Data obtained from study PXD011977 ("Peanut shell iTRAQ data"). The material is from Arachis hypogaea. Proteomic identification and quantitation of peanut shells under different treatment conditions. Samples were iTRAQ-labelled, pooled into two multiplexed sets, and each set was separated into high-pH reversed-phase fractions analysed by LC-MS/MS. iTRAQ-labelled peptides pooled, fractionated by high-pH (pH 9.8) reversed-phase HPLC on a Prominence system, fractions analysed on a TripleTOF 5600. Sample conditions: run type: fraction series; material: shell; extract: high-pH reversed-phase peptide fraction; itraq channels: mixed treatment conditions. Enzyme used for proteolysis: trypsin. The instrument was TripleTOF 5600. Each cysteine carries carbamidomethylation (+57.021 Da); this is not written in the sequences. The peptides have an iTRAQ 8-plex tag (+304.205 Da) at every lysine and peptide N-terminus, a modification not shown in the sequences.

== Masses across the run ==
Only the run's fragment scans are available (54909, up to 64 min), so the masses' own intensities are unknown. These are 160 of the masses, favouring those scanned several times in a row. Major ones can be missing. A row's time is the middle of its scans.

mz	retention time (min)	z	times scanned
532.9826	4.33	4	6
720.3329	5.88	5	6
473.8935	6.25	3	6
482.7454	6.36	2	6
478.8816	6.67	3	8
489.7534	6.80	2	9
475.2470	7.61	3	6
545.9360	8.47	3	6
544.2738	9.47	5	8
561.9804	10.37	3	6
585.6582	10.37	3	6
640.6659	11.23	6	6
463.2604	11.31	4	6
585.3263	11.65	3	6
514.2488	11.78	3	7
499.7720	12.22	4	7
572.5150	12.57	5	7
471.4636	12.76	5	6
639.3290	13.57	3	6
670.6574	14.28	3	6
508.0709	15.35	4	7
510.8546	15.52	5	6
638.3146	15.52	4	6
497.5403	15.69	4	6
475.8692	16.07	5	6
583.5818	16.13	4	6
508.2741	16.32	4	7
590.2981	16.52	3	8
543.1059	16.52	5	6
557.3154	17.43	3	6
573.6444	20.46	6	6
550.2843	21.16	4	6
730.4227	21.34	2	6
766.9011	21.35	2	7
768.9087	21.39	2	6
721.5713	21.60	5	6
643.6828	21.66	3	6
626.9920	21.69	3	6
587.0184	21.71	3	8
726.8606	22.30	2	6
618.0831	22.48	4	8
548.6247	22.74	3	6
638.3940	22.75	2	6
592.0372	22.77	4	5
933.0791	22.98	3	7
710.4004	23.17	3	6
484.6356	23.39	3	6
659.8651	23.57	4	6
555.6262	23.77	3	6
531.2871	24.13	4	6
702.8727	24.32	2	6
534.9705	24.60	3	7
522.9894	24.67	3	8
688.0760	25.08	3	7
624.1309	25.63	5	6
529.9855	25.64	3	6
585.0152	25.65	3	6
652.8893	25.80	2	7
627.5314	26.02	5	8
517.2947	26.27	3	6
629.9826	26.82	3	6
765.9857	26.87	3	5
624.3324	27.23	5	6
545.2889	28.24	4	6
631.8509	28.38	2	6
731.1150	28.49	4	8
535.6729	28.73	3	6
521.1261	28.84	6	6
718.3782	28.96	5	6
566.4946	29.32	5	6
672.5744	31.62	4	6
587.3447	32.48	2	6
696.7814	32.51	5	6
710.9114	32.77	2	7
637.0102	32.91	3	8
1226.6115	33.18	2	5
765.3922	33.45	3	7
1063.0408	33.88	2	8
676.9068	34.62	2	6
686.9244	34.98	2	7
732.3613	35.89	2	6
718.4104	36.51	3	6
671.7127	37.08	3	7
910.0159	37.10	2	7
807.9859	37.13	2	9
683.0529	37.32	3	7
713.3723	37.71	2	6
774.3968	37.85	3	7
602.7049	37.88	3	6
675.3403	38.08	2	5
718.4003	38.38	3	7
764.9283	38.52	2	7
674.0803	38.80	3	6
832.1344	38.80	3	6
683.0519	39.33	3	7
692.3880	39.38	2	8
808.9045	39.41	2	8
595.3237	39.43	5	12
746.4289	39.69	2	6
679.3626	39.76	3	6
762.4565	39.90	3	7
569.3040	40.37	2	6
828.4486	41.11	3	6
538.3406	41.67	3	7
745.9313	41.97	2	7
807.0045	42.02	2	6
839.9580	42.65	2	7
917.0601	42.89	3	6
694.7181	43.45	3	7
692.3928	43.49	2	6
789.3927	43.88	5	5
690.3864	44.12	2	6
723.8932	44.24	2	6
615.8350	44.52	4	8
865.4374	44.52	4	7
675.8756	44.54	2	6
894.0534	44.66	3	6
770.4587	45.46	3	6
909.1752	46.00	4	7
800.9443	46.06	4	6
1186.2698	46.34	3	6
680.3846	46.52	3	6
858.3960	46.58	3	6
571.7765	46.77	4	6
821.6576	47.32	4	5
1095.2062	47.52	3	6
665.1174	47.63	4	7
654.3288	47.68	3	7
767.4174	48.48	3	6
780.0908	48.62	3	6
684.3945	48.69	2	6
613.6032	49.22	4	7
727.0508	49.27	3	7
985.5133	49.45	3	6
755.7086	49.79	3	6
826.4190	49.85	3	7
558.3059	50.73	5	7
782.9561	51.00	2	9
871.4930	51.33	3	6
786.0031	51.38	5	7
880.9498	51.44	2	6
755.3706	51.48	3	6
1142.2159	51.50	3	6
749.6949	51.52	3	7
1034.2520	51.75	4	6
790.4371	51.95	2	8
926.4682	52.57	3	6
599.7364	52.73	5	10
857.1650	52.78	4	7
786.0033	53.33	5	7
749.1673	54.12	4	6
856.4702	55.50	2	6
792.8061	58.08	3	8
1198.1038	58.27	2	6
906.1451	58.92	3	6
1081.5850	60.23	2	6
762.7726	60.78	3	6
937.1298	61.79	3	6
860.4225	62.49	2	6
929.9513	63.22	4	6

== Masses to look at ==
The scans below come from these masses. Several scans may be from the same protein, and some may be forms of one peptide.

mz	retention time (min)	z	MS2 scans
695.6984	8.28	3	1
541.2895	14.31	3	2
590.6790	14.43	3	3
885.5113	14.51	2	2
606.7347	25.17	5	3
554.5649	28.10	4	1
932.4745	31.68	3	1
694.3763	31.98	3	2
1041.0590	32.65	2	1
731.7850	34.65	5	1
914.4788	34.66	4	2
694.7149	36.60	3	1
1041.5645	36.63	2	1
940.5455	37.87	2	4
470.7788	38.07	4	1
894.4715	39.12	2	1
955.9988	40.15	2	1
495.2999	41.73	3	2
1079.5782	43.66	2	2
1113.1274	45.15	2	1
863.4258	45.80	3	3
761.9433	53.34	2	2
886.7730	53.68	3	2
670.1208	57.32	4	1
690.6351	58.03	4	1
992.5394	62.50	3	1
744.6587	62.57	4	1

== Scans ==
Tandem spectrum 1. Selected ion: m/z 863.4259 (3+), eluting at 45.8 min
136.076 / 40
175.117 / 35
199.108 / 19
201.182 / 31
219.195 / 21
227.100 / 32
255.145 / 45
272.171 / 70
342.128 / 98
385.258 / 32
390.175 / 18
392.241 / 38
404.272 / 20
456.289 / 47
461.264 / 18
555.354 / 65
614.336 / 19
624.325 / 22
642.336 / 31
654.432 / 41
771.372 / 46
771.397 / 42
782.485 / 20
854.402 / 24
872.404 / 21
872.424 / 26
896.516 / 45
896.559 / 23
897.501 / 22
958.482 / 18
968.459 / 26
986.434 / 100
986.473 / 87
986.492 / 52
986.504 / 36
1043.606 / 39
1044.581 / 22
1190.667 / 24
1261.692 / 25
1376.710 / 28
ID: SSYETNPEDAFFNQVVALPR
Chance of being right: 99%
Protein: Enhancer of mRNA-decapping protein 4 WD40 repeat region domain-containing protein (Ahy_A04g021050, A0A445DJA4)
Peak labels: int(PED) at 342.128 | b6 at 986.473 | y2 at 272.171 | y5 at 555.354 | y4 at 456.289 | b4 at 771.372 | y8 at 896.516 | y2-NH3 at 255.145 | y6 at 654.432 | imm(Y) at 136.076 | y9 at 1043.606 | b1 at 392.241 | y1 at 175.117 | y3 at 385.258 | int(PE) at 227.100 | b3 at 642.336 | y12 at 1376.710 | b6-H2O at 968.459 | b5 at 872.424 | y11 at 1261.692 | y10 at 1190.667 | b5-H2O at 854.402 | b3-H2O at 624.325 | y7 at 782.485 | int(PE-CO) at 199.108 | a3 at 614.336 | b2-H2O at 461.264 | int(FNQ) at 390.175

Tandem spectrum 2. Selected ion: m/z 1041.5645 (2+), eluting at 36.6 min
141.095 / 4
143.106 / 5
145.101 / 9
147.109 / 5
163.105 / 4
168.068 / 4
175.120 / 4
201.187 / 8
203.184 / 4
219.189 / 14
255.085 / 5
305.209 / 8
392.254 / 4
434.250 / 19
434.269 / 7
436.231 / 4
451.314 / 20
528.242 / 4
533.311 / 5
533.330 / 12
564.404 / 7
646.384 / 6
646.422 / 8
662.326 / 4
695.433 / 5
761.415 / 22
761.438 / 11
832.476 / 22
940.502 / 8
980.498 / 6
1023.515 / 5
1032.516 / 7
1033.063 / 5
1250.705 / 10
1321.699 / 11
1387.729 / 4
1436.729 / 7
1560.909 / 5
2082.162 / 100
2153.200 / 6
ID: EVLDAPNVMNMIK
Chance of being right: 99%
Protein: Protein pelota homolog (Ahy_A09g043953, A0A445BJB4)
Peak labels: parent at 2082.162 | b5 at 832.476 | y1 at 451.314 | b1 at 434.250 | b2 at 533.330 | b4 at 761.438 | y8 at 1250.705 | y10 at 1436.729 | y2 at 564.404 | parent-NH3^2+ at 1033.063 | y3 at 695.433 | b10 at 1387.729

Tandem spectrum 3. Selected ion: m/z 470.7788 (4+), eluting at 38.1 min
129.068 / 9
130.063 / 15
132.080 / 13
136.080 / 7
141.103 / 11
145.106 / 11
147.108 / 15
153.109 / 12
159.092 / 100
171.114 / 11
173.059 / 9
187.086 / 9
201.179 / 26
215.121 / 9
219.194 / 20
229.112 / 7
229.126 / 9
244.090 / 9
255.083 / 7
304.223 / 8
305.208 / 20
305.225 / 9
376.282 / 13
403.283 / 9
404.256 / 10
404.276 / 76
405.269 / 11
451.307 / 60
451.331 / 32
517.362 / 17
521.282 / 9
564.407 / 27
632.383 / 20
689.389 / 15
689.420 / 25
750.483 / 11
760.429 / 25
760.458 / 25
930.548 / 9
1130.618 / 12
ID: VIDGAIGAEWLK
Chance of being right: 99%
Protein: Acetyltransferase component of pyruvate dehydrogenase complex (Ahy_B09g095838, A0A444XGN0)
Peak labels: imm(W) at 159.092 | b1 at 404.276 | y1 at 451.307 | y2 at 564.407 | b4 at 689.420 | b5 at 760.458 | tag ion at 305.208 | b3 at 632.383 | b2 at 517.362 | a1 at 376.282 | b9 at 1130.618 | y3 at 750.483 | b7 at 930.548 | int(DGA) at 244.090

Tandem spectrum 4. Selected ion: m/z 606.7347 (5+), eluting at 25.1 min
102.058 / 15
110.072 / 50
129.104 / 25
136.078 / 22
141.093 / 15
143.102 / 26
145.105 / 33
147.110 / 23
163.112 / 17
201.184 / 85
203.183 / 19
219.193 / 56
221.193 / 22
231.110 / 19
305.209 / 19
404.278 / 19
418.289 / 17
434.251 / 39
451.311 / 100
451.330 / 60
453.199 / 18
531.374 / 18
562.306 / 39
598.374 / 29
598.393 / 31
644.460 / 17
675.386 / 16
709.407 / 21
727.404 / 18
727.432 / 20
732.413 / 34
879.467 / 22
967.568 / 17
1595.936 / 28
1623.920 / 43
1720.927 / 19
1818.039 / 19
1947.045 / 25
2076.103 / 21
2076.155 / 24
ID: EQLGFHQLRPLPPEEAGVEFK
Chance of being right: 99%
Protein: Agenet domain-containing protein (Ahy_A09g044947, A0A445BL74)
Peak labels: y1 at 451.311 | imm(H) at 110.072 | b11 at 1623.920 | b2 at 562.306 | b1 at 434.251 | b4 at 732.413 | y2 at 598.393 | b14 at 1947.045 | b5 at 879.467 | b15 at 2076.103 | y3-H2O at 709.407 | y3 at 727.432 | b13 at 1818.039 | tag ion at 305.209 | b3 at 675.386

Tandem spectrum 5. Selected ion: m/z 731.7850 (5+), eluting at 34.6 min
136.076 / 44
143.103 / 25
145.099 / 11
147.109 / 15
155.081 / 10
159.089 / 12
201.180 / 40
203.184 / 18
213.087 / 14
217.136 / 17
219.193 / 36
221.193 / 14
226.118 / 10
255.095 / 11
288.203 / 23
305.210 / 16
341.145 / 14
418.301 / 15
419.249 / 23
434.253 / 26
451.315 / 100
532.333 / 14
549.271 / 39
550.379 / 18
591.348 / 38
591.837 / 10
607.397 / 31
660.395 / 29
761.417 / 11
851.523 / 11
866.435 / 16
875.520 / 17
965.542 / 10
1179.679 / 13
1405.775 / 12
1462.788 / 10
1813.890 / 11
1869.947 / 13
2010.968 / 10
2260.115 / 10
ID: EN[Deamidated]SLKPQDYEGGTFTVSNLGGPFGVK
Chance of being right: 90%
Protein: Acetyltransferase component of pyruvate dehydrogenase complex (Ahy_B09g095838, A0A444XGN0)
Peak labels: y1 at 451.315 | imm(Y) at 136.076 | b2 at 549.271 | b5^2+ at 591.348 | y3 at 607.397 | b1 at 434.253 | y2 at 550.379 | tag ion at 305.210 | int(PQD) at 341.145 | b8^2+ at 761.417 | y5 at 851.523 | b15-NH3 at 2260.115

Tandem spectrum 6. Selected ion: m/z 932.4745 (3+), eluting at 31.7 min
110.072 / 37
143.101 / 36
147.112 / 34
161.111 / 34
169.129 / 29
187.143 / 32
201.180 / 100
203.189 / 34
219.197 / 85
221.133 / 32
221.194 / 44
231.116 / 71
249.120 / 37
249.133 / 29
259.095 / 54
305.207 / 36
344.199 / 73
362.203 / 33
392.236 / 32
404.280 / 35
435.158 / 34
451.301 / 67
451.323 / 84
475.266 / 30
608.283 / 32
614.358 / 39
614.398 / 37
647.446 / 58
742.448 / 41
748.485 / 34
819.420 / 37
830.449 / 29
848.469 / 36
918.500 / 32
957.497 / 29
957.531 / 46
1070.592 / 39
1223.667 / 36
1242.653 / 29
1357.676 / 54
ID: NVTAEVEDAENDDDILTPVK
Chance of being right: 60%
Protein: C2 domain-containing protein (Ahy_B01g056185, A0A445AY65), if the peptide is right
Peak labels: y1 at 451.323 | y3 at 647.446 | y4 at 748.485

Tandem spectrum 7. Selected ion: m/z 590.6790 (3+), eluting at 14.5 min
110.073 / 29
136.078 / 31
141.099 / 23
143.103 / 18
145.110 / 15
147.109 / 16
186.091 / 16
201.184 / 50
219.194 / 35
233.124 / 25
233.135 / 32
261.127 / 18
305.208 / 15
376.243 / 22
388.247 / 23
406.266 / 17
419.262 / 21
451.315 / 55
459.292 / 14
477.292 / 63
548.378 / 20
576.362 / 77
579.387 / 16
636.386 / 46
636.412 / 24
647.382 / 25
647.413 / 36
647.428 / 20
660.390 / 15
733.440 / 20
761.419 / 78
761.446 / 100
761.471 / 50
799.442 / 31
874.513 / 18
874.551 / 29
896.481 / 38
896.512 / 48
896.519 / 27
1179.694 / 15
ID: TAVANIPYGGAK
Chance of being right: 99%
Protein: Glutamate dehydrogenase (Ahy_A06g029260, A0A445CSV5)
Peak labels: b5 at 761.446 | b3 at 576.362 | b2 at 477.292 | y1 at 451.315 | y6 at 896.512 | y4 at 636.386 | b4 at 647.413 | imm(Y) at 136.078 | y10^2+ at 647.382 | a3 at 548.378 | b6 at 874.513 | b1 at 406.266 | y3 at 579.387 | b2-H2O at 459.292

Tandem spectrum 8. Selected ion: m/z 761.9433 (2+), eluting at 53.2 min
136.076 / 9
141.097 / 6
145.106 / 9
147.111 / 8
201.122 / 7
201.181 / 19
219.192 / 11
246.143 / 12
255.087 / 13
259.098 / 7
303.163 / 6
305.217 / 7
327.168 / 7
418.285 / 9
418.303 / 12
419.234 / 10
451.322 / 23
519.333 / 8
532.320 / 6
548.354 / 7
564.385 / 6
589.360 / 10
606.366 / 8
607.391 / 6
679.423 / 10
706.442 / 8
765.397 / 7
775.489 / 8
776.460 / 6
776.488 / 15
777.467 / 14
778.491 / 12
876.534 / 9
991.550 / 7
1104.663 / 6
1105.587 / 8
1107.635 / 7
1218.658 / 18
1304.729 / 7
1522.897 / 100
ID: LEMSLLIPFR
Chance of being right: 90%
Protein: a variant or close relative of Glutamate dehydrogenase (Ahy_A06g029260, A0A445CSV5)
Peak labels: b1 at 418.303 | y3 at 419.234 | y9 at 1105.587 | a2 at 519.333 | b6 at 991.550 | b4 at 765.397 | y4 at 532.320 | b7 at 1104.663

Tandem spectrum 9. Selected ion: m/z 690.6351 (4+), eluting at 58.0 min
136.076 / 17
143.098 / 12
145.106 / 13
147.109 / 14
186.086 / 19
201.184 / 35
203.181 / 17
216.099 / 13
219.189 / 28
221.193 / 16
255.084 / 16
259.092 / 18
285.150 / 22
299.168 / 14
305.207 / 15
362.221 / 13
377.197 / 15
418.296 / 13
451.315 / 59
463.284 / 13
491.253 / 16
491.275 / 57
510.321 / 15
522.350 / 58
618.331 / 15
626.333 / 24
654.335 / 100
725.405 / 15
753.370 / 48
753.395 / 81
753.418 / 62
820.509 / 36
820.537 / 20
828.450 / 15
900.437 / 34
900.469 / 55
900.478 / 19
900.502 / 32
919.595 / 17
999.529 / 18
ID: GEYVFVSAASGAVGQLVGQLAK
Chance of being right: 90%
Protein: Enoyl reductase (ER) domain-containing protein (Ahy_A04g017086, A0A445D9V6)
Peak labels: b3 at 654.335 | b4 at 753.418 | y1 at 451.315 | y2 at 522.350 | b2 at 491.275 | y5 at 820.509 | a3 at 626.333 | b5 at 900.478 | int(GQ) at 186.086 | b6 at 999.529 | imm(Y) at 136.076 | y6 at 919.595 | a4 at 725.405 | int(GQL) at 299.168 | a2 at 463.284

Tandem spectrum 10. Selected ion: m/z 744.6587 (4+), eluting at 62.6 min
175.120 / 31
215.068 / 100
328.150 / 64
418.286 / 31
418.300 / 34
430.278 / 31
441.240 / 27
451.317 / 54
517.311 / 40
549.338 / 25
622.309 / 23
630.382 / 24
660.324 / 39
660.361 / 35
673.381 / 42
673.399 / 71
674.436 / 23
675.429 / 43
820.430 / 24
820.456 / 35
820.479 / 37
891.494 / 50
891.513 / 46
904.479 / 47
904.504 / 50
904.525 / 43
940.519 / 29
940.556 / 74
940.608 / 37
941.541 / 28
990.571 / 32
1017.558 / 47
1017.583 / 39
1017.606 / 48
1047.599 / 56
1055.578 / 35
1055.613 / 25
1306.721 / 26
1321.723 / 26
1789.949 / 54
ID: ITGVGDGILQGTEALAQGVAFGVSGVVR
Chance of being right: 90%
Protein: Intermembrane lipid transfer protein VPS13-like C-terminal domain-containing protein (Ahy_Scaffold1g107046, A0A444WUE5)
Peak labels: y7 at 673.399 | y11 at 1047.599 | b7 at 904.504 | y9 at 891.513 | b4 at 675.429 | y5 at 517.311 | b8 at 1017.583 | y8 at 820.456 | b1 at 418.300 | y10 at 990.571 | y4 at 430.278 | y1 at 175.120

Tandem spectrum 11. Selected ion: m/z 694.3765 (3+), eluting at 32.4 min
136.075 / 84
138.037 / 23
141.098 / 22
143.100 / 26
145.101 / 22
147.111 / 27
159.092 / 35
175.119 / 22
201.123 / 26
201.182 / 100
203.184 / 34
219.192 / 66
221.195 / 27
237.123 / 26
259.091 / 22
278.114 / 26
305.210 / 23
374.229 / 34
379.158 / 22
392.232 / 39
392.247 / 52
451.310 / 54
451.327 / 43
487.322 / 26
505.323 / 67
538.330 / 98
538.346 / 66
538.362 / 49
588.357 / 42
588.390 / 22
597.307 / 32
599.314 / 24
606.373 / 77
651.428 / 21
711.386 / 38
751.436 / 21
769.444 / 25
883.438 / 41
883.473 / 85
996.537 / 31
ID: SITYNLFDGDISK
Chance of being right: 99%
Protein: Bet v I/Major latex protein domain-containing protein (Ahy_A07g031745, A0A445C4W0)
Peak labels: b5 at 883.473 | imm(Y) at 136.075 | b3 at 606.373 | b2 at 505.323 | y2 at 538.346 | y1 at 451.310 | b1 at 392.247 | b3-H2O at 588.357 | b2-H2O at 487.322 | b4 at 769.444 | tag ion at 305.210 | int(TYN) at 379.158 | y3 at 651.428 | b4-H2O at 751.436

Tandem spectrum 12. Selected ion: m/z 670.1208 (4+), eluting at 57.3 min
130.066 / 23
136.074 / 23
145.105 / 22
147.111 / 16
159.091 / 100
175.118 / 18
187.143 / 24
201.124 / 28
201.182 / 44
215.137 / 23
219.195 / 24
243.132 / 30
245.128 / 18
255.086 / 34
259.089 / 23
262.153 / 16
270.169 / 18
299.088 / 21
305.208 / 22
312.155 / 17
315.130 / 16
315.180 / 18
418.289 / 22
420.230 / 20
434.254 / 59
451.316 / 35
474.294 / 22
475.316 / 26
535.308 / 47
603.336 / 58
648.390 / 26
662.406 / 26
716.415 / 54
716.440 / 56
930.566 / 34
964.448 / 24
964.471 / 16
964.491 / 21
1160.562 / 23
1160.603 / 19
ID: LGLTTWVNWVNAEINPNK
Chance of being right: 60%
Protein: Uncharacterized protein (Ahy_A02g005610, A0A445E7D0), if the peptide is right
Peak labels: imm(W) at 159.091 | y1 at 451.316 | b2 at 475.316 | y3 at 662.406 | b1 at 418.289

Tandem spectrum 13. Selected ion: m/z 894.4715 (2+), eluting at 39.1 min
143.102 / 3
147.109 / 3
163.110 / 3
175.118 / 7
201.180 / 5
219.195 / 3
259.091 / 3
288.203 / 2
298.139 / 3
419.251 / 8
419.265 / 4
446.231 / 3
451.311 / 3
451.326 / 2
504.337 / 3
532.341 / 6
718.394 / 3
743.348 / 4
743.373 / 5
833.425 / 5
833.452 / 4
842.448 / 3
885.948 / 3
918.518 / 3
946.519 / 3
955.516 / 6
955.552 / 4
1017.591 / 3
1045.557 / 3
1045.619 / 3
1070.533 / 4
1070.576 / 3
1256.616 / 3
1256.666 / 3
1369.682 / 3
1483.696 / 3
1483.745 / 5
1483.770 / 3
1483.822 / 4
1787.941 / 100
ID: NLWDIVPAEVGDR
Chance of being right: 99%
Protein: AMP-dependent synthetase/ligase domain-containing protein (Ahy_A04g021492, A0A445DKH9)
Peak labels: parent at 1787.941 | b1 at 419.251 | y1 at 175.118 | b2 at 532.341 | y9 at 955.516 | y7 at 743.373 | y10 at 1070.533 | b4 at 833.452 | y8 at 842.448 | b6 at 1045.619 | y11 at 1256.616 | a2 at 504.337 | a6 at 1017.591 | b5 at 946.519 | int(PAE) at 298.139 | y4 at 446.231

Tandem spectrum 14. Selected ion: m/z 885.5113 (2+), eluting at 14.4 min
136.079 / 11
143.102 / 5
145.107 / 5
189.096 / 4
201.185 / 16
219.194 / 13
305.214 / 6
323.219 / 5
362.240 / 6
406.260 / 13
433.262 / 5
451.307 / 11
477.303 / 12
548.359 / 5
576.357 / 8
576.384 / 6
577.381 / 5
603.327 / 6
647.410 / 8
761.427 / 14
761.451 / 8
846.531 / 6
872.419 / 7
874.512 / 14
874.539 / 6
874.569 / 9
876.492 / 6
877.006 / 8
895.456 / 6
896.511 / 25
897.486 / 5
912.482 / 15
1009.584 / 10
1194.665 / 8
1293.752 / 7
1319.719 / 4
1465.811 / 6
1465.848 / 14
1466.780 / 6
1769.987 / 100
The same neutral mass as scan 7, in a different charge state and at about the same time. The peaks in common include that scan's b1, b2, b3, b4, b5 and y6.
ID: TAVANIPYGGAK
Chance of being right: 99%
Protein: Glutamate dehydrogenase (Ahy_A06g029260, A0A445CSV5)
Peak labels: y6 at 896.511 | b1 at 406.260 | b2 at 477.303 | y7 at 1009.584 | b5 at 761.451 | b4 at 647.410 | b3 at 576.357 | parent-NH3^2+ at 877.006 | y9 at 1194.665 | y10 at 1293.752 | tag ion at 305.214 | b6 at 874.539 | a6 at 846.531 | b11 at 1319.719

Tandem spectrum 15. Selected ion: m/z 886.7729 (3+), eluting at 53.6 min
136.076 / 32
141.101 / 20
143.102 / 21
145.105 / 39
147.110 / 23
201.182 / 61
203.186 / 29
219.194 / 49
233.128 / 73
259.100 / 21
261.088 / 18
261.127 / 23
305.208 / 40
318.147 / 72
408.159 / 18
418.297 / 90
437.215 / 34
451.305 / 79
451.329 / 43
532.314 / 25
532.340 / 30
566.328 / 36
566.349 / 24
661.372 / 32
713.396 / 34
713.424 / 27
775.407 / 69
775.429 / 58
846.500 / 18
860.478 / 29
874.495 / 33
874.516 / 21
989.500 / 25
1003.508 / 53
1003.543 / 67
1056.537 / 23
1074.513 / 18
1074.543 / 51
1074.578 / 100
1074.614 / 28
ID: INENVEAPYGFMEFFDK
Chance of being right: 99%
Protein: Bet v I/Major latex protein domain-containing protein (Ahy_A07g031745, A0A445C4W0)
Peak labels: b7 at 1074.578 | b1 at 418.297 | int(PYG) at 318.147 | b6 at 1003.543 | b4 at 775.429 | b5 at 874.495 | b3 at 661.372 | imm(Y) at 136.076 | b2 at 532.340 | y4 at 860.478 | y3 at 713.424 | y2 at 566.349 | a5 at 846.500 | int(FME) at 408.159

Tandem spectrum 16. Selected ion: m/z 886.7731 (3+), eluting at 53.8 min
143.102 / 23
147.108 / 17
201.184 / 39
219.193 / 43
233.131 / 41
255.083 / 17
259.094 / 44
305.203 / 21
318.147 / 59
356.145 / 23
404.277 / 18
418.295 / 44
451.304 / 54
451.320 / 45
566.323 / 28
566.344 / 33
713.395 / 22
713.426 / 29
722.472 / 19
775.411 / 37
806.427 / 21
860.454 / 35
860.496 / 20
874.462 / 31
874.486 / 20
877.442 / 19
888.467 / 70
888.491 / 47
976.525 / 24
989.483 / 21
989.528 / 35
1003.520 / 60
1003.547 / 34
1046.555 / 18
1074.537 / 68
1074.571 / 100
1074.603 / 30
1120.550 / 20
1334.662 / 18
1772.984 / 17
Same precursor as scan 15 and at about the same time. Recurring here: scan 15's b1, b4, b5, b6, b7, y2, y3 and y4.
ID: INENVEAPYGFMEFFDK
Chance of being right: 99%
Protein: Bet v I/Major latex protein domain-containing protein (Ahy_A07g031745, A0A445C4W0)
Peak labels: b7 at 1074.571 | int(PYG) at 318.147 | y1 at 451.320 | b1 at 418.295 | b4 at 775.411 | y5 at 989.528 | b6 at 1003.547 | y2 at 566.344 | y3 at 713.426 | y6 at 1120.550 | y4 at 860.496 | b5 at 874.486

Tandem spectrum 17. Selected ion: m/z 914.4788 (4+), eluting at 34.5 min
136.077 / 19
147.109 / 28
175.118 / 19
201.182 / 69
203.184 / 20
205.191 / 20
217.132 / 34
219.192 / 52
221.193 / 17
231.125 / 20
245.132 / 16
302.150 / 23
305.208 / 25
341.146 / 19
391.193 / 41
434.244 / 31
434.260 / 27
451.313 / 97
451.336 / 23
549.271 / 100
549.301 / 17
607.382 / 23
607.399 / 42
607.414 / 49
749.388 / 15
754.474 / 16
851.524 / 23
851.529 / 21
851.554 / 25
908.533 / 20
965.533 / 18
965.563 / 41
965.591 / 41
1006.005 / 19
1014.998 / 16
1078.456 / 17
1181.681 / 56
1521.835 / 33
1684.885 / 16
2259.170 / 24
The same neutral mass as scan 5, at another charge and at about the same time. The peaks in common include that scan's b1, b2, y1 and y5.
ID: EN[Deamidated]SLKPQDYEGGTFTVSNLGGPFGVK
Chance of being right: 90%
Protein: Acetyltransferase component of pyruvate dehydrogenase complex (Ahy_B09g095838, A0A444XGN0)
Peak labels: b2 at 549.271 | y1 at 451.313 | b5 at 1181.681 | y3 at 607.414 | y7 at 965.563 | b8 at 1521.835 | b1 at 434.260 | tag ion at 305.208 | b15-H2O at 2259.170 | int(GPF) at 302.150 | y5 at 851.529 | y6 at 908.533 | imm(Y) at 136.077 | b13-H2O^2+ at 1006.005 | b13^2+ at 1014.998 | y4 at 754.474 | b9 at 1684.885 | b4 at 749.388

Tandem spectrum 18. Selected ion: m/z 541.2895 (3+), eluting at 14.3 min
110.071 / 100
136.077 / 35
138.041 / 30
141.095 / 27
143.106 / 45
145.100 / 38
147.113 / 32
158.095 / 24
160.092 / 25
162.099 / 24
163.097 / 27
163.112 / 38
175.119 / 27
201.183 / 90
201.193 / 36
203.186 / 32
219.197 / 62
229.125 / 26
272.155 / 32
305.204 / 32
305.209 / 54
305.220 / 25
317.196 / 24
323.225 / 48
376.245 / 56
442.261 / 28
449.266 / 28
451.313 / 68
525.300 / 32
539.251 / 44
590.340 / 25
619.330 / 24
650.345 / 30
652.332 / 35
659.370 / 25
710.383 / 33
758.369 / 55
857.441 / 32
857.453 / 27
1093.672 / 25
ID: HTAQDLLSYGGR
Chance of being right: 90%
Protein: EF-hand domain-containing protein (Ahy_A05g024451, A0A445D5W4)
Peak labels: imm(H) at 110.071 | y5 at 539.251 | y6 at 652.332 | imm(Y) at 136.077 | b5 at 857.441 | b2-H2O at 525.300 | y1 at 175.119 | y1-NH3 at 158.095

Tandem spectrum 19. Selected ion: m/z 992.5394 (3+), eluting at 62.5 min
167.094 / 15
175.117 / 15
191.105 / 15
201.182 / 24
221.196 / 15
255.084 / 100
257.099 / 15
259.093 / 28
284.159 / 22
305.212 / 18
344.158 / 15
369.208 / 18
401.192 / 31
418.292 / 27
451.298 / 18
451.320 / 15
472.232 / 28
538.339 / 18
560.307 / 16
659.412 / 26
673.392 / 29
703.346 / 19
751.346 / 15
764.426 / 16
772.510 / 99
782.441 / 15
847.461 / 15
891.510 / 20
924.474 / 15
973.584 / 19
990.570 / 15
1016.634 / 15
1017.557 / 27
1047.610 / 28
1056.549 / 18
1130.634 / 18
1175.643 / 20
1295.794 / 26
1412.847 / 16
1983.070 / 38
Same neutral mass as scan 10, at another charge and at about the same time. Recurring here: scan 10's b1, y1, y7, y9 and y10.
ID: ITGVGDGILQGTEALAQGVAFGVSGVVR
Chance of being right: 90%
Protein: Intermembrane lipid transfer protein VPS13-like C-terminal domain-containing protein (Ahy_Scaffold1g107046, A0A444WUE5)
Peak labels: y7 at 673.392 | b1 at 418.292 | y12 at 1175.643 | y9 at 891.510 | y22-NH3^2+ at 1056.549 | tag ion at 305.212 | y1 at 175.117 | b6 at 847.461 | y10 at 990.570

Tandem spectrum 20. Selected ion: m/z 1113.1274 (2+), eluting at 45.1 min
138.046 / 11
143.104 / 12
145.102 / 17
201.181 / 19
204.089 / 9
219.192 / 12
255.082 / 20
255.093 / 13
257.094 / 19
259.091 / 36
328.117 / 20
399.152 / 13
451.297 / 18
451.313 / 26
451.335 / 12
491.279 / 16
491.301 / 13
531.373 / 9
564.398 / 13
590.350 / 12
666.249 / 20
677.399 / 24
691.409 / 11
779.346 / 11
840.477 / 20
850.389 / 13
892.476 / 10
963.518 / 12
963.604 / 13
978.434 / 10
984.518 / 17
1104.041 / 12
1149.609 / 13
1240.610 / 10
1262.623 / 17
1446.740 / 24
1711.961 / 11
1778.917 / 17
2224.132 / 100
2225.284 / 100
ID: WVTSNAWIGQTLLK
Chance of being right: 99%
Protein: Strictosidine synthase conserved region domain-containing protein (Ahy_B06g080343, A0A444YHW0)
Peak labels: parent at 2225.284 | y1 at 451.313 | y2 at 564.398 | b1 at 491.301 | y6 at 963.604 | b7 at 1149.609 | b2 at 590.350 | b6 at 963.518 | b3 at 691.409 | b5 at 892.476

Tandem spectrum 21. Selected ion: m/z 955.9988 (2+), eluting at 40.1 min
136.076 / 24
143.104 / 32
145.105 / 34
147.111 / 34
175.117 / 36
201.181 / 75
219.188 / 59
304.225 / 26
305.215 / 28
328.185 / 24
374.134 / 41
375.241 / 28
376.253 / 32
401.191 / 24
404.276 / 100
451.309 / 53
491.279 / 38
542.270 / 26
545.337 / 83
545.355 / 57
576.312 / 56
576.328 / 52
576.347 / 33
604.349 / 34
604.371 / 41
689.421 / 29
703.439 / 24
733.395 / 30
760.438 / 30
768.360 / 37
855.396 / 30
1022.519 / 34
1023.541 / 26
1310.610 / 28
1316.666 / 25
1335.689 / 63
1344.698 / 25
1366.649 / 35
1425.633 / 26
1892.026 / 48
ID: VGDLAEGASFDSLIGR
Chance of being right: 90%
Protein: ENT domain-containing protein (Ahy_A08g040700, A0A445C0I9)
Peak labels: b1 at 404.276 | y5 at 545.337 | y13 at 1335.689 | b3 at 576.328 | y1 at 175.117 | b11 at 1366.649 | y10 at 1022.519 | b5 at 760.438 | b4 at 689.421

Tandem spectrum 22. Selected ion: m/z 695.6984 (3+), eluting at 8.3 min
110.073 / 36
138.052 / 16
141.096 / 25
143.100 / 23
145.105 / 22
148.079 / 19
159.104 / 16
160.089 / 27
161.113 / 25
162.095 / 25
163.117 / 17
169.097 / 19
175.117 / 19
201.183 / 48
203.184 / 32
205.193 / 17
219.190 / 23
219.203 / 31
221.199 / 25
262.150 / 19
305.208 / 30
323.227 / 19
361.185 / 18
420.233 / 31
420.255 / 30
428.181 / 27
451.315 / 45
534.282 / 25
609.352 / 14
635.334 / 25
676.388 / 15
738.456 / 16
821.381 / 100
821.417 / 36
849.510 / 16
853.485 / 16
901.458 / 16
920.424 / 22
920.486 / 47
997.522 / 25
ID: DNTADVPASGDSSLK
Chance of being right: 99%
Protein: Enhancer of mRNA-decapping protein 4 WD40 repeat region domain-containing protein (Ahy_A04g021050, A0A445DJA4)
Peak labels: b5 at 821.381 | y1 at 451.315 | b1 at 420.233 | tag ion at 305.208 | b2 at 534.282 | b3 at 635.334 | y7 at 997.522 | y4 at 738.456 | y5 at 853.485

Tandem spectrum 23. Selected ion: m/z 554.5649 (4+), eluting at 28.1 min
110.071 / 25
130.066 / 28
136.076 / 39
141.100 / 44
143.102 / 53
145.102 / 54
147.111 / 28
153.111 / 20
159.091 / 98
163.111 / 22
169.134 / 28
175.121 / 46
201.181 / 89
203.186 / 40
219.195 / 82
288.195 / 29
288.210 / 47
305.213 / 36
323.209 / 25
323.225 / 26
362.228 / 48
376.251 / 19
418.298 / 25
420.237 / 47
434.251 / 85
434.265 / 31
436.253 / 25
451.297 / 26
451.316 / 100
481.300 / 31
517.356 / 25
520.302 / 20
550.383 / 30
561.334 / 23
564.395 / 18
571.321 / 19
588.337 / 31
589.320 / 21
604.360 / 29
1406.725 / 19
ID: ADLLTQTAGLSSSDVK at M+1
Chance of being right: 65%
Protein: J domain-containing protein (Ahy_A03g013632, A0A445DVT5), if the peptide is right
Peak labels: y1 at 451.316 | y5^2+ at 420.237 | tag ion at 305.213 | y2 at 550.383 | b3 at 604.360 | y7^2+ at 520.302 | b1 at 376.251

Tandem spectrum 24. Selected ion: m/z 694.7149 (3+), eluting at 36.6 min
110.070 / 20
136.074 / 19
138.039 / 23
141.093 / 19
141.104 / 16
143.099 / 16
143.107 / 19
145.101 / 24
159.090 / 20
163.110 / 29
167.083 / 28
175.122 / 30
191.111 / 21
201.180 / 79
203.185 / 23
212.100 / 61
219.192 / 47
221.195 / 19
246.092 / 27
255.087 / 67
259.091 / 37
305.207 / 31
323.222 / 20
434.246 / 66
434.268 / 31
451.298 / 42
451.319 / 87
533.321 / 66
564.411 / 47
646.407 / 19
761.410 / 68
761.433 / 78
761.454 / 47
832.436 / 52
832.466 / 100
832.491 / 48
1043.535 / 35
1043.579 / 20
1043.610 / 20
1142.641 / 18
The same neutral mass as scan 2, in a different charge state and at about the same time. Shared peaks include scan 2's b2, b4, b5, y1 and y2.
ID: EVLDAPNVMNMIK
Chance of being right: 99%
Protein: Protein pelota homolog (Ahy_A09g043953, A0A445BJB4)
Peak labels: b5 at 832.466 | y1 at 451.319 | b4 at 761.433 | b2 at 533.321 | y2 at 564.411 | b7 at 1043.579 | b3 at 646.407 | b8 at 1142.641

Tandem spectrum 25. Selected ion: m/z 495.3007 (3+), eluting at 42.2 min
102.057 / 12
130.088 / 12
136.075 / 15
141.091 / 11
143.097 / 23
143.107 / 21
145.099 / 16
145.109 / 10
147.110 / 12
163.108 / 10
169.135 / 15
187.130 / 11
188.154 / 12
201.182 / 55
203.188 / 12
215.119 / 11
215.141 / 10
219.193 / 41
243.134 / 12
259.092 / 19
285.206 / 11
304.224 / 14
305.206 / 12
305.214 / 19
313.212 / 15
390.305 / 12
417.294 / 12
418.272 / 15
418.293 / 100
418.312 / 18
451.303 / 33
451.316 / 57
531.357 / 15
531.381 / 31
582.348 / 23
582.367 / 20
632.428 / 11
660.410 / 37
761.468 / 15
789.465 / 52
ID: LLEELMK
Chance of being right: 90%
Protein: J domain-containing protein (Ahy_A03g013632, A0A445DVT5)
Peak labels: b1 at 418.293 | y1 at 451.316 | b4 at 789.465 | b3 at 660.410 | b2 at 531.381 | y2 at 582.367 | tag ion at 305.214 | a4 at 761.468 | a1 at 390.305 | a3 at 632.428

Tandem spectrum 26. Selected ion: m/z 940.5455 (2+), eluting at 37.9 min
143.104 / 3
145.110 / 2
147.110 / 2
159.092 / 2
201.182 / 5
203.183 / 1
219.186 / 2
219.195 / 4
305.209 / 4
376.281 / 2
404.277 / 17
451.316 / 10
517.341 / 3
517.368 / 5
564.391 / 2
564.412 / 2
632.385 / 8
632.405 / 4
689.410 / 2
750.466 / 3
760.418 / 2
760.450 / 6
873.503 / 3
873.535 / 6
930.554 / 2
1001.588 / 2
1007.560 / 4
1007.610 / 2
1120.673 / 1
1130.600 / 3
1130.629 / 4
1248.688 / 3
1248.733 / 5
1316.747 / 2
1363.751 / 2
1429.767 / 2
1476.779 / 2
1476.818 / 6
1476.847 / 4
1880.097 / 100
Same neutral mass as scan 3, in a different charge state and at about the same time. Recurring here: that scan's b2, b3, b4, b5, b7, b9, y1 and y2.
ID: VIDGAIGAEWLK
Chance of being right: 99%
Protein: Acetyltransferase component of pyruvate dehydrogenase complex (Ahy_B09g095838, A0A444XGN0)
Peak labels: parent at 1880.097 | b1 at 404.277 | y1 at 451.316 | b3 at 632.385 | b6 at 873.535 | b5 at 760.450 | b2 at 517.368 | y9 at 1248.733 | b9 at 1130.629 | y11 at 1476.847 | imm(W) at 159.092 | y10 at 1363.751 | a1 at 376.281 | b4 at 689.410 | y2 at 564.412 | b8 at 1001.588 | b7 at 930.554 | y7 at 1120.673

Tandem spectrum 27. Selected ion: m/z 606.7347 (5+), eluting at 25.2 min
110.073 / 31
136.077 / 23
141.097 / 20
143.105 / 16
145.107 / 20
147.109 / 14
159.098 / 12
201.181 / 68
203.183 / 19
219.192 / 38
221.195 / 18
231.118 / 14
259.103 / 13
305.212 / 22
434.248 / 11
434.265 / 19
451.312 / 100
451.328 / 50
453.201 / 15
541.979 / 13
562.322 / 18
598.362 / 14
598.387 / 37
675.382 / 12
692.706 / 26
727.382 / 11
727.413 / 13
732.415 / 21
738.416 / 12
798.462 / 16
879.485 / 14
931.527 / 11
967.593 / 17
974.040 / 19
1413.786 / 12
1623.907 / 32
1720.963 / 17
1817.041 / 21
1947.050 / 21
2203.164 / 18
Same precursor as scan 4 and at about the same time. Recurring here: that scan's b1, b3, b4, b5, b11, b14, y1 and y2.
ID: EQLGFHQLRPLPPEEAGVEFK
Chance of being right: 99%
Protein: Agenet domain-containing protein (Ahy_A09g044947, A0A445BL74)
Peak labels: y1 at 451.312 | y2 at 598.387 | b11 at 1623.907 | imm(H) at 110.073 | b15^3+ at 692.706 | tag ion at 305.212 | b4 at 732.415 | b14 at 1947.050 | b14^2+ at 974.040 | b2 at 562.322 | b12 at 1720.963 | b5 at 879.485 | y3 at 727.413 | b11^3+ at 541.979 | b3 at 675.382 | b9 at 1413.786 | b1 at 434.248

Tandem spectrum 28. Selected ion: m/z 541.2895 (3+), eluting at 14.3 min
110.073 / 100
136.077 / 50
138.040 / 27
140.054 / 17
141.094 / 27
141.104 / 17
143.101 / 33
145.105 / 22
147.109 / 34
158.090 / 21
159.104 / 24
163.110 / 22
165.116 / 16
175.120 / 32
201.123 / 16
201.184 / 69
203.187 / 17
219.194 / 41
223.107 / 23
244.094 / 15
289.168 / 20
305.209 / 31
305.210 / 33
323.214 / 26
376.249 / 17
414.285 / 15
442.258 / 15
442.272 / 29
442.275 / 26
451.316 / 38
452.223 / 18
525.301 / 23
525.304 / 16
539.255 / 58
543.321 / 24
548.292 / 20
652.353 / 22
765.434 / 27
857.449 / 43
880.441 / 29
Same precursor as scan 18 and at about the same time. Recurring here: that scan's b5, y1 and y5.
ID: HTAQDLLSYGGR
Chance of being right: 99%
Protein: EF-hand domain-containing protein (Ahy_A05g024451, A0A445D5W4)
Peak labels: imm(H) at 110.073 | y5 at 539.255 | imm(Y) at 136.077 | b5 at 857.449 | y1 at 175.120 | y8 at 880.441 | b1 at 442.272 | y7 at 765.434 | b2 at 543.321 | y6 at 652.353 | y1-NH3 at 158.090 | y4 at 452.223 | int(LS) at 201.123 | b2-H2O at 525.304 | int(QD) at 244.094 | a1 at 414.285

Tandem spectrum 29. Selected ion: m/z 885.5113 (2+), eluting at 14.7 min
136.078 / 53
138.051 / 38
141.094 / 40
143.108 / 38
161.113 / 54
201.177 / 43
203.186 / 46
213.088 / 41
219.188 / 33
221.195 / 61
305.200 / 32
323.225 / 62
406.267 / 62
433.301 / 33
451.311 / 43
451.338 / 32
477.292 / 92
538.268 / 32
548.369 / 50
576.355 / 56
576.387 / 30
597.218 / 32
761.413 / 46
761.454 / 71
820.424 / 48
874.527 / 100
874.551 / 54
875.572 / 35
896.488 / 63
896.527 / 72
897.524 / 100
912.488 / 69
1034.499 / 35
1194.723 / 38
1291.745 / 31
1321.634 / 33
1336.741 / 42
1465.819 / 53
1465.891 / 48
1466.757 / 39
The same precursor as scan 14 and at about the same time. The peaks in common include that scan's b1, b2, b3, b5, b6 and y6.
ID: TAVANIPYGGAK
Chance of being right: 99%
Protein: Glutamate dehydrogenase (Ahy_A06g029260, A0A445CSV5)
Peak labels: b6 at 874.527 | b2 at 477.292 | y6 at 896.527 | b5 at 761.454 | b1 at 406.267 | b3 at 576.355 | imm(Y) at 136.078 | a3 at 548.369 | y1 at 451.311

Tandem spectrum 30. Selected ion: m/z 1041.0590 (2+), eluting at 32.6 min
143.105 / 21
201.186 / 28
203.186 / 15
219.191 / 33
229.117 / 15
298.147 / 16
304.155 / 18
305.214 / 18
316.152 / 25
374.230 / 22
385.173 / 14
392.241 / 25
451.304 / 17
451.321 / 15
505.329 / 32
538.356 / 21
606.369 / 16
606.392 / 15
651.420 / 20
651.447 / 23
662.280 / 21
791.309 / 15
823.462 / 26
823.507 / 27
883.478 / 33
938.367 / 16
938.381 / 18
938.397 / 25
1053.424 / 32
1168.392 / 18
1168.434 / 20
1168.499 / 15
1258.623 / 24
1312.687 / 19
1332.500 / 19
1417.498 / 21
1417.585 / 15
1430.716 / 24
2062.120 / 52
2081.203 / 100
The same neutral mass as scan 11, in a different charge state and at about the same time. The peaks in common include scan 11's b1, b2, b3, b5, y1 and y2.
ID: SITYNLFDGDISK
Chance of being right: 99%
Protein: Bet v I/Major latex protein domain-containing protein (Ahy_A07g031745, A0A445C4W0)
Peak labels: b5 at 883.478 | b2 at 505.329 | int(DIS) at 316.152 | b1 at 392.241 | b10 at 1430.716 | y3 at 651.447 | y2 at 538.356 | y9 at 1312.687 | tag ion at 305.214 | b3 at 606.369 | y1 at 451.321

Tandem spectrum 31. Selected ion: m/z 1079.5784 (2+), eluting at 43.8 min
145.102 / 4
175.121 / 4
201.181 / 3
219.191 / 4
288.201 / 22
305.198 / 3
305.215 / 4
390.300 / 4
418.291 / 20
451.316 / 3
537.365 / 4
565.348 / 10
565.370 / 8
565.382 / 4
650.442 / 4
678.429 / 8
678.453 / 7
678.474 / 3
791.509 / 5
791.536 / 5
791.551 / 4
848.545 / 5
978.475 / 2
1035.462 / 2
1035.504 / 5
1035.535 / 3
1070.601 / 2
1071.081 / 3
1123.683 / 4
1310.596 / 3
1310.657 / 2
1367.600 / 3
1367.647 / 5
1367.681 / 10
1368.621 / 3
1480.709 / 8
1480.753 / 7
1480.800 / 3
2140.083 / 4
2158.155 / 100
ID: LFIIGFQGGTSTQTDLR
Chance of being right: 99%
Protein: Enoyl reductase (ER) domain-containing protein (Ahy_A10g051034, A0A445BBA7)
Peak labels: y2 at 288.201 | b1 at 418.291 | b2 at 565.370 | y14 at 1480.753 | b3 at 678.453 | y13 at 1367.647 | b4 at 791.536 | b5 at 848.545 | y10 at 1035.504 | a2 at 537.365 | a1 at 390.300 | a3 at 650.442 | y1 at 175.121 | tag ion at 305.215 | b7 at 1123.683 | parent-NH3^2+ at 1071.081 | y9 at 978.475 | y12 at 1310.657 | parent-H2O^2+ at 1070.601

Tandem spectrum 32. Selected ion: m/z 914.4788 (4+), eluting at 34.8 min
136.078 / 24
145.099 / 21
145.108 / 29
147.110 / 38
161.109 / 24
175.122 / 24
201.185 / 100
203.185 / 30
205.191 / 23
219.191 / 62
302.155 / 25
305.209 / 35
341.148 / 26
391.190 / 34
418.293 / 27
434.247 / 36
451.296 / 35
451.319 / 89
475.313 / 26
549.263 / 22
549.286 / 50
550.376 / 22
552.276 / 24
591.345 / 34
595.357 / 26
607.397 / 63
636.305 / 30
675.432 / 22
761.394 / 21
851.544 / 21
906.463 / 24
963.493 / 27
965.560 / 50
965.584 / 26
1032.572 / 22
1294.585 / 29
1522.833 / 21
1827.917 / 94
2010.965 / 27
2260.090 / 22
The same precursor as scan 17 and at about the same time. Recurring here: scan 17's y1, y5 and y7.
ID: EN[Deamidated]SLKPQDYEGGTFTVSNLGGPFGVK
Chance of being right: 85%
Protein: Acetyltransferase component of pyruvate dehydrogenase complex (Ahy_B09g095838, A0A444XGN0)
Peak labels: y1 at 451.319 | y3 at 607.397 | b2 at 549.286 | b1 at 434.247 | tag ion at 305.209 | b5^2+ at 591.345 | b3 at 636.305 | b13-H2O at 2010.965 | y7 at 965.584 | imm(Y) at 136.078 | y2 at 550.376 | b15-NH3 at 2260.090 | y5 at 851.544

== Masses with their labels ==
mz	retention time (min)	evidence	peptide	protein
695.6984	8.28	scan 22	DNTADVPASGDSSLK	Enhancer of mRNA-decapping protein 4 WD40 repeat region domain-containing protein (A0A445DJA4)
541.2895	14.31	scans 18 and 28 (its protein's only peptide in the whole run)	HTAQDLLSYGGR	EF-hand domain-containing protein (A0A445D5W4) (rests on one peptide)
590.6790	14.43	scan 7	TAVANIPYGGAK	Glutamate dehydrogenase (A0A445CSV5)
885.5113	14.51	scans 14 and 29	TAVANIPYGGAK	Glutamate dehydrogenase (A0A445CSV5)
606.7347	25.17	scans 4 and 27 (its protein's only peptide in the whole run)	EQLGFHQLRPLPPEEAGVEFK	Agenet domain-containing protein (A0A445BL74) (rests on one peptide)
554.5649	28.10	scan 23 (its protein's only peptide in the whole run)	ADLLTQTAGLSSSDVK at M+1 (uncertain)	J domain-containing protein (A0A445DVT5), if the peptide is right (rests on one peptide)
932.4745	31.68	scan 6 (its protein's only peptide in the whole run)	NVTAEVEDAENDDDILTPVK (uncertain)	C2 domain-containing protein (A0A445AY65), if the peptide is right (rests on one peptide)
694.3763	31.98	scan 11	SITYNLFDGDISK	Bet v I/Major latex protein domain-containing protein (A0A445C4W0)
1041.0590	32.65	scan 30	SITYNLFDGDISK	Bet v I/Major latex protein domain-containing protein (A0A445C4W0)
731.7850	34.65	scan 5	EN[Deamidated]SLKPQDYEGGTFTVSNLGGPFGVK	Acetyltransferase component of pyruvate dehydrogenase complex (A0A444XGN0)
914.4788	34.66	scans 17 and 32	EN[Deamidated]SLKPQDYEGGTFTVSNLGGPFGVK	Acetyltransferase component of pyruvate dehydrogenase complex (A0A444XGN0)
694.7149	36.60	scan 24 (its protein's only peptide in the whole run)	EVLDAPNVMNMIK	Protein pelota homolog (A0A445BJB4) (rests on one peptide)
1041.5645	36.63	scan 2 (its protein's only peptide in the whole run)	EVLDAPNVMNMIK	Protein pelota homolog (A0A445BJB4) (rests on one peptide)
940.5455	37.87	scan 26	VIDGAIGAEWLK	Acetyltransferase component of pyruvate dehydrogenase complex (A0A444XGN0)
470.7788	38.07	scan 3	VIDGAIGAEWLK	Acetyltransferase component of pyruvate dehydrogenase complex (A0A444XGN0)
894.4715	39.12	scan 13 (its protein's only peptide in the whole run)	NLWDIVPAEVGDR	AMP-dependent synthetase/ligase domain-containing protein (A0A445DKH9) (rests on one peptide)
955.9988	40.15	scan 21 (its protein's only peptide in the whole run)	VGDLAEGASFDSLIGR	ENT domain-containing protein (A0A445C0I9) (rests on one peptide)
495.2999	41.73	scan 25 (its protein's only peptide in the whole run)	LLEELMK	J domain-containing protein (A0A445DVT5) (rests on one peptide)
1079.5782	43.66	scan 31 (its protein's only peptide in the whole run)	LFIIGFQGGTSTQTDLR	Enoyl reductase (ER) domain-containing protein (A0A445BBA7) (rests on one peptide)
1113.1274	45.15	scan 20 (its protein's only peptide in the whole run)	WVTSNAWIGQTLLK	Strictosidine synthase conserved region domain-containing protein (A0A444YHW0) (rests on one peptide)
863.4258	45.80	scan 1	SSYETNPEDAFFNQVVALPR	Enhancer of mRNA-decapping protein 4 WD40 repeat region domain-containing protein (A0A445DJA4)
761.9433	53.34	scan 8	LEMSLLIPFR	a variant or close relative of Glutamate dehydrogenase (A0A445CSV5)
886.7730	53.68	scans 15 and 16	INENVEAPYGFMEFFDK	Bet v I/Major latex protein domain-containing protein (A0A445C4W0)
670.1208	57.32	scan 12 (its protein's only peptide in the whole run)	LGLTTWVNWVNAEINPNK (uncertain)	Uncharacterized protein (A0A445E7D0), if the peptide is right (rests on one peptide)
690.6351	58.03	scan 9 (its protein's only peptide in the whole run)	GEYVFVSAASGAVGQLVGQLAK	Enoyl reductase (ER) domain-containing protein (A0A445D9V6) (rests on one peptide)
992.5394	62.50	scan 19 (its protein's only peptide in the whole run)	ITGVGDGILQGTEALAQGVAFGVSGVVR	Intermembrane lipid transfer protein VPS13-like C-terminal domain-containing protein (A0A444WUE5) (rests on one peptide)
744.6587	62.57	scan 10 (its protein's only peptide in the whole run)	ITGVGDGILQGTEALAQGVAFGVSGVVR	Intermembrane lipid transfer protein VPS13-like C-terminal domain-containing protein (A0A444WUE5) (rests on one peptide)

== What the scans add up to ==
- Scans 1 and 22: 2 peptides of Enhancer of mRNA-decapping protein 4 WD40 repeat region domain-containing protein (Ahy_A04g021050, A0A445DJA4). These scans cover residues 570-589 and 811-825 of its 1461 residues.
- Scans 3, 5, 17, 26 and 32: 2 peptides of Acetyltransferase component of pyruvate dehydrogenase complex (Ahy_B09g095838, A0A444XGN0). These scans cover residues 445-470 and 518-529 of its 543 residues.
- Scans 7, 8, 14 and 29: 2 peptides of Glutamate dehydrogenase (Ahy_A06g029260, A0A445CSV5) or of its close relatives.
- Scans 11, 15, 16 and 30: 2 peptides of Bet v I/Major latex protein domain-containing protein (Ahy_A07g031745, A0A445C4W0). These scans cover residues 82-94 and 124-140 of its 152 residues.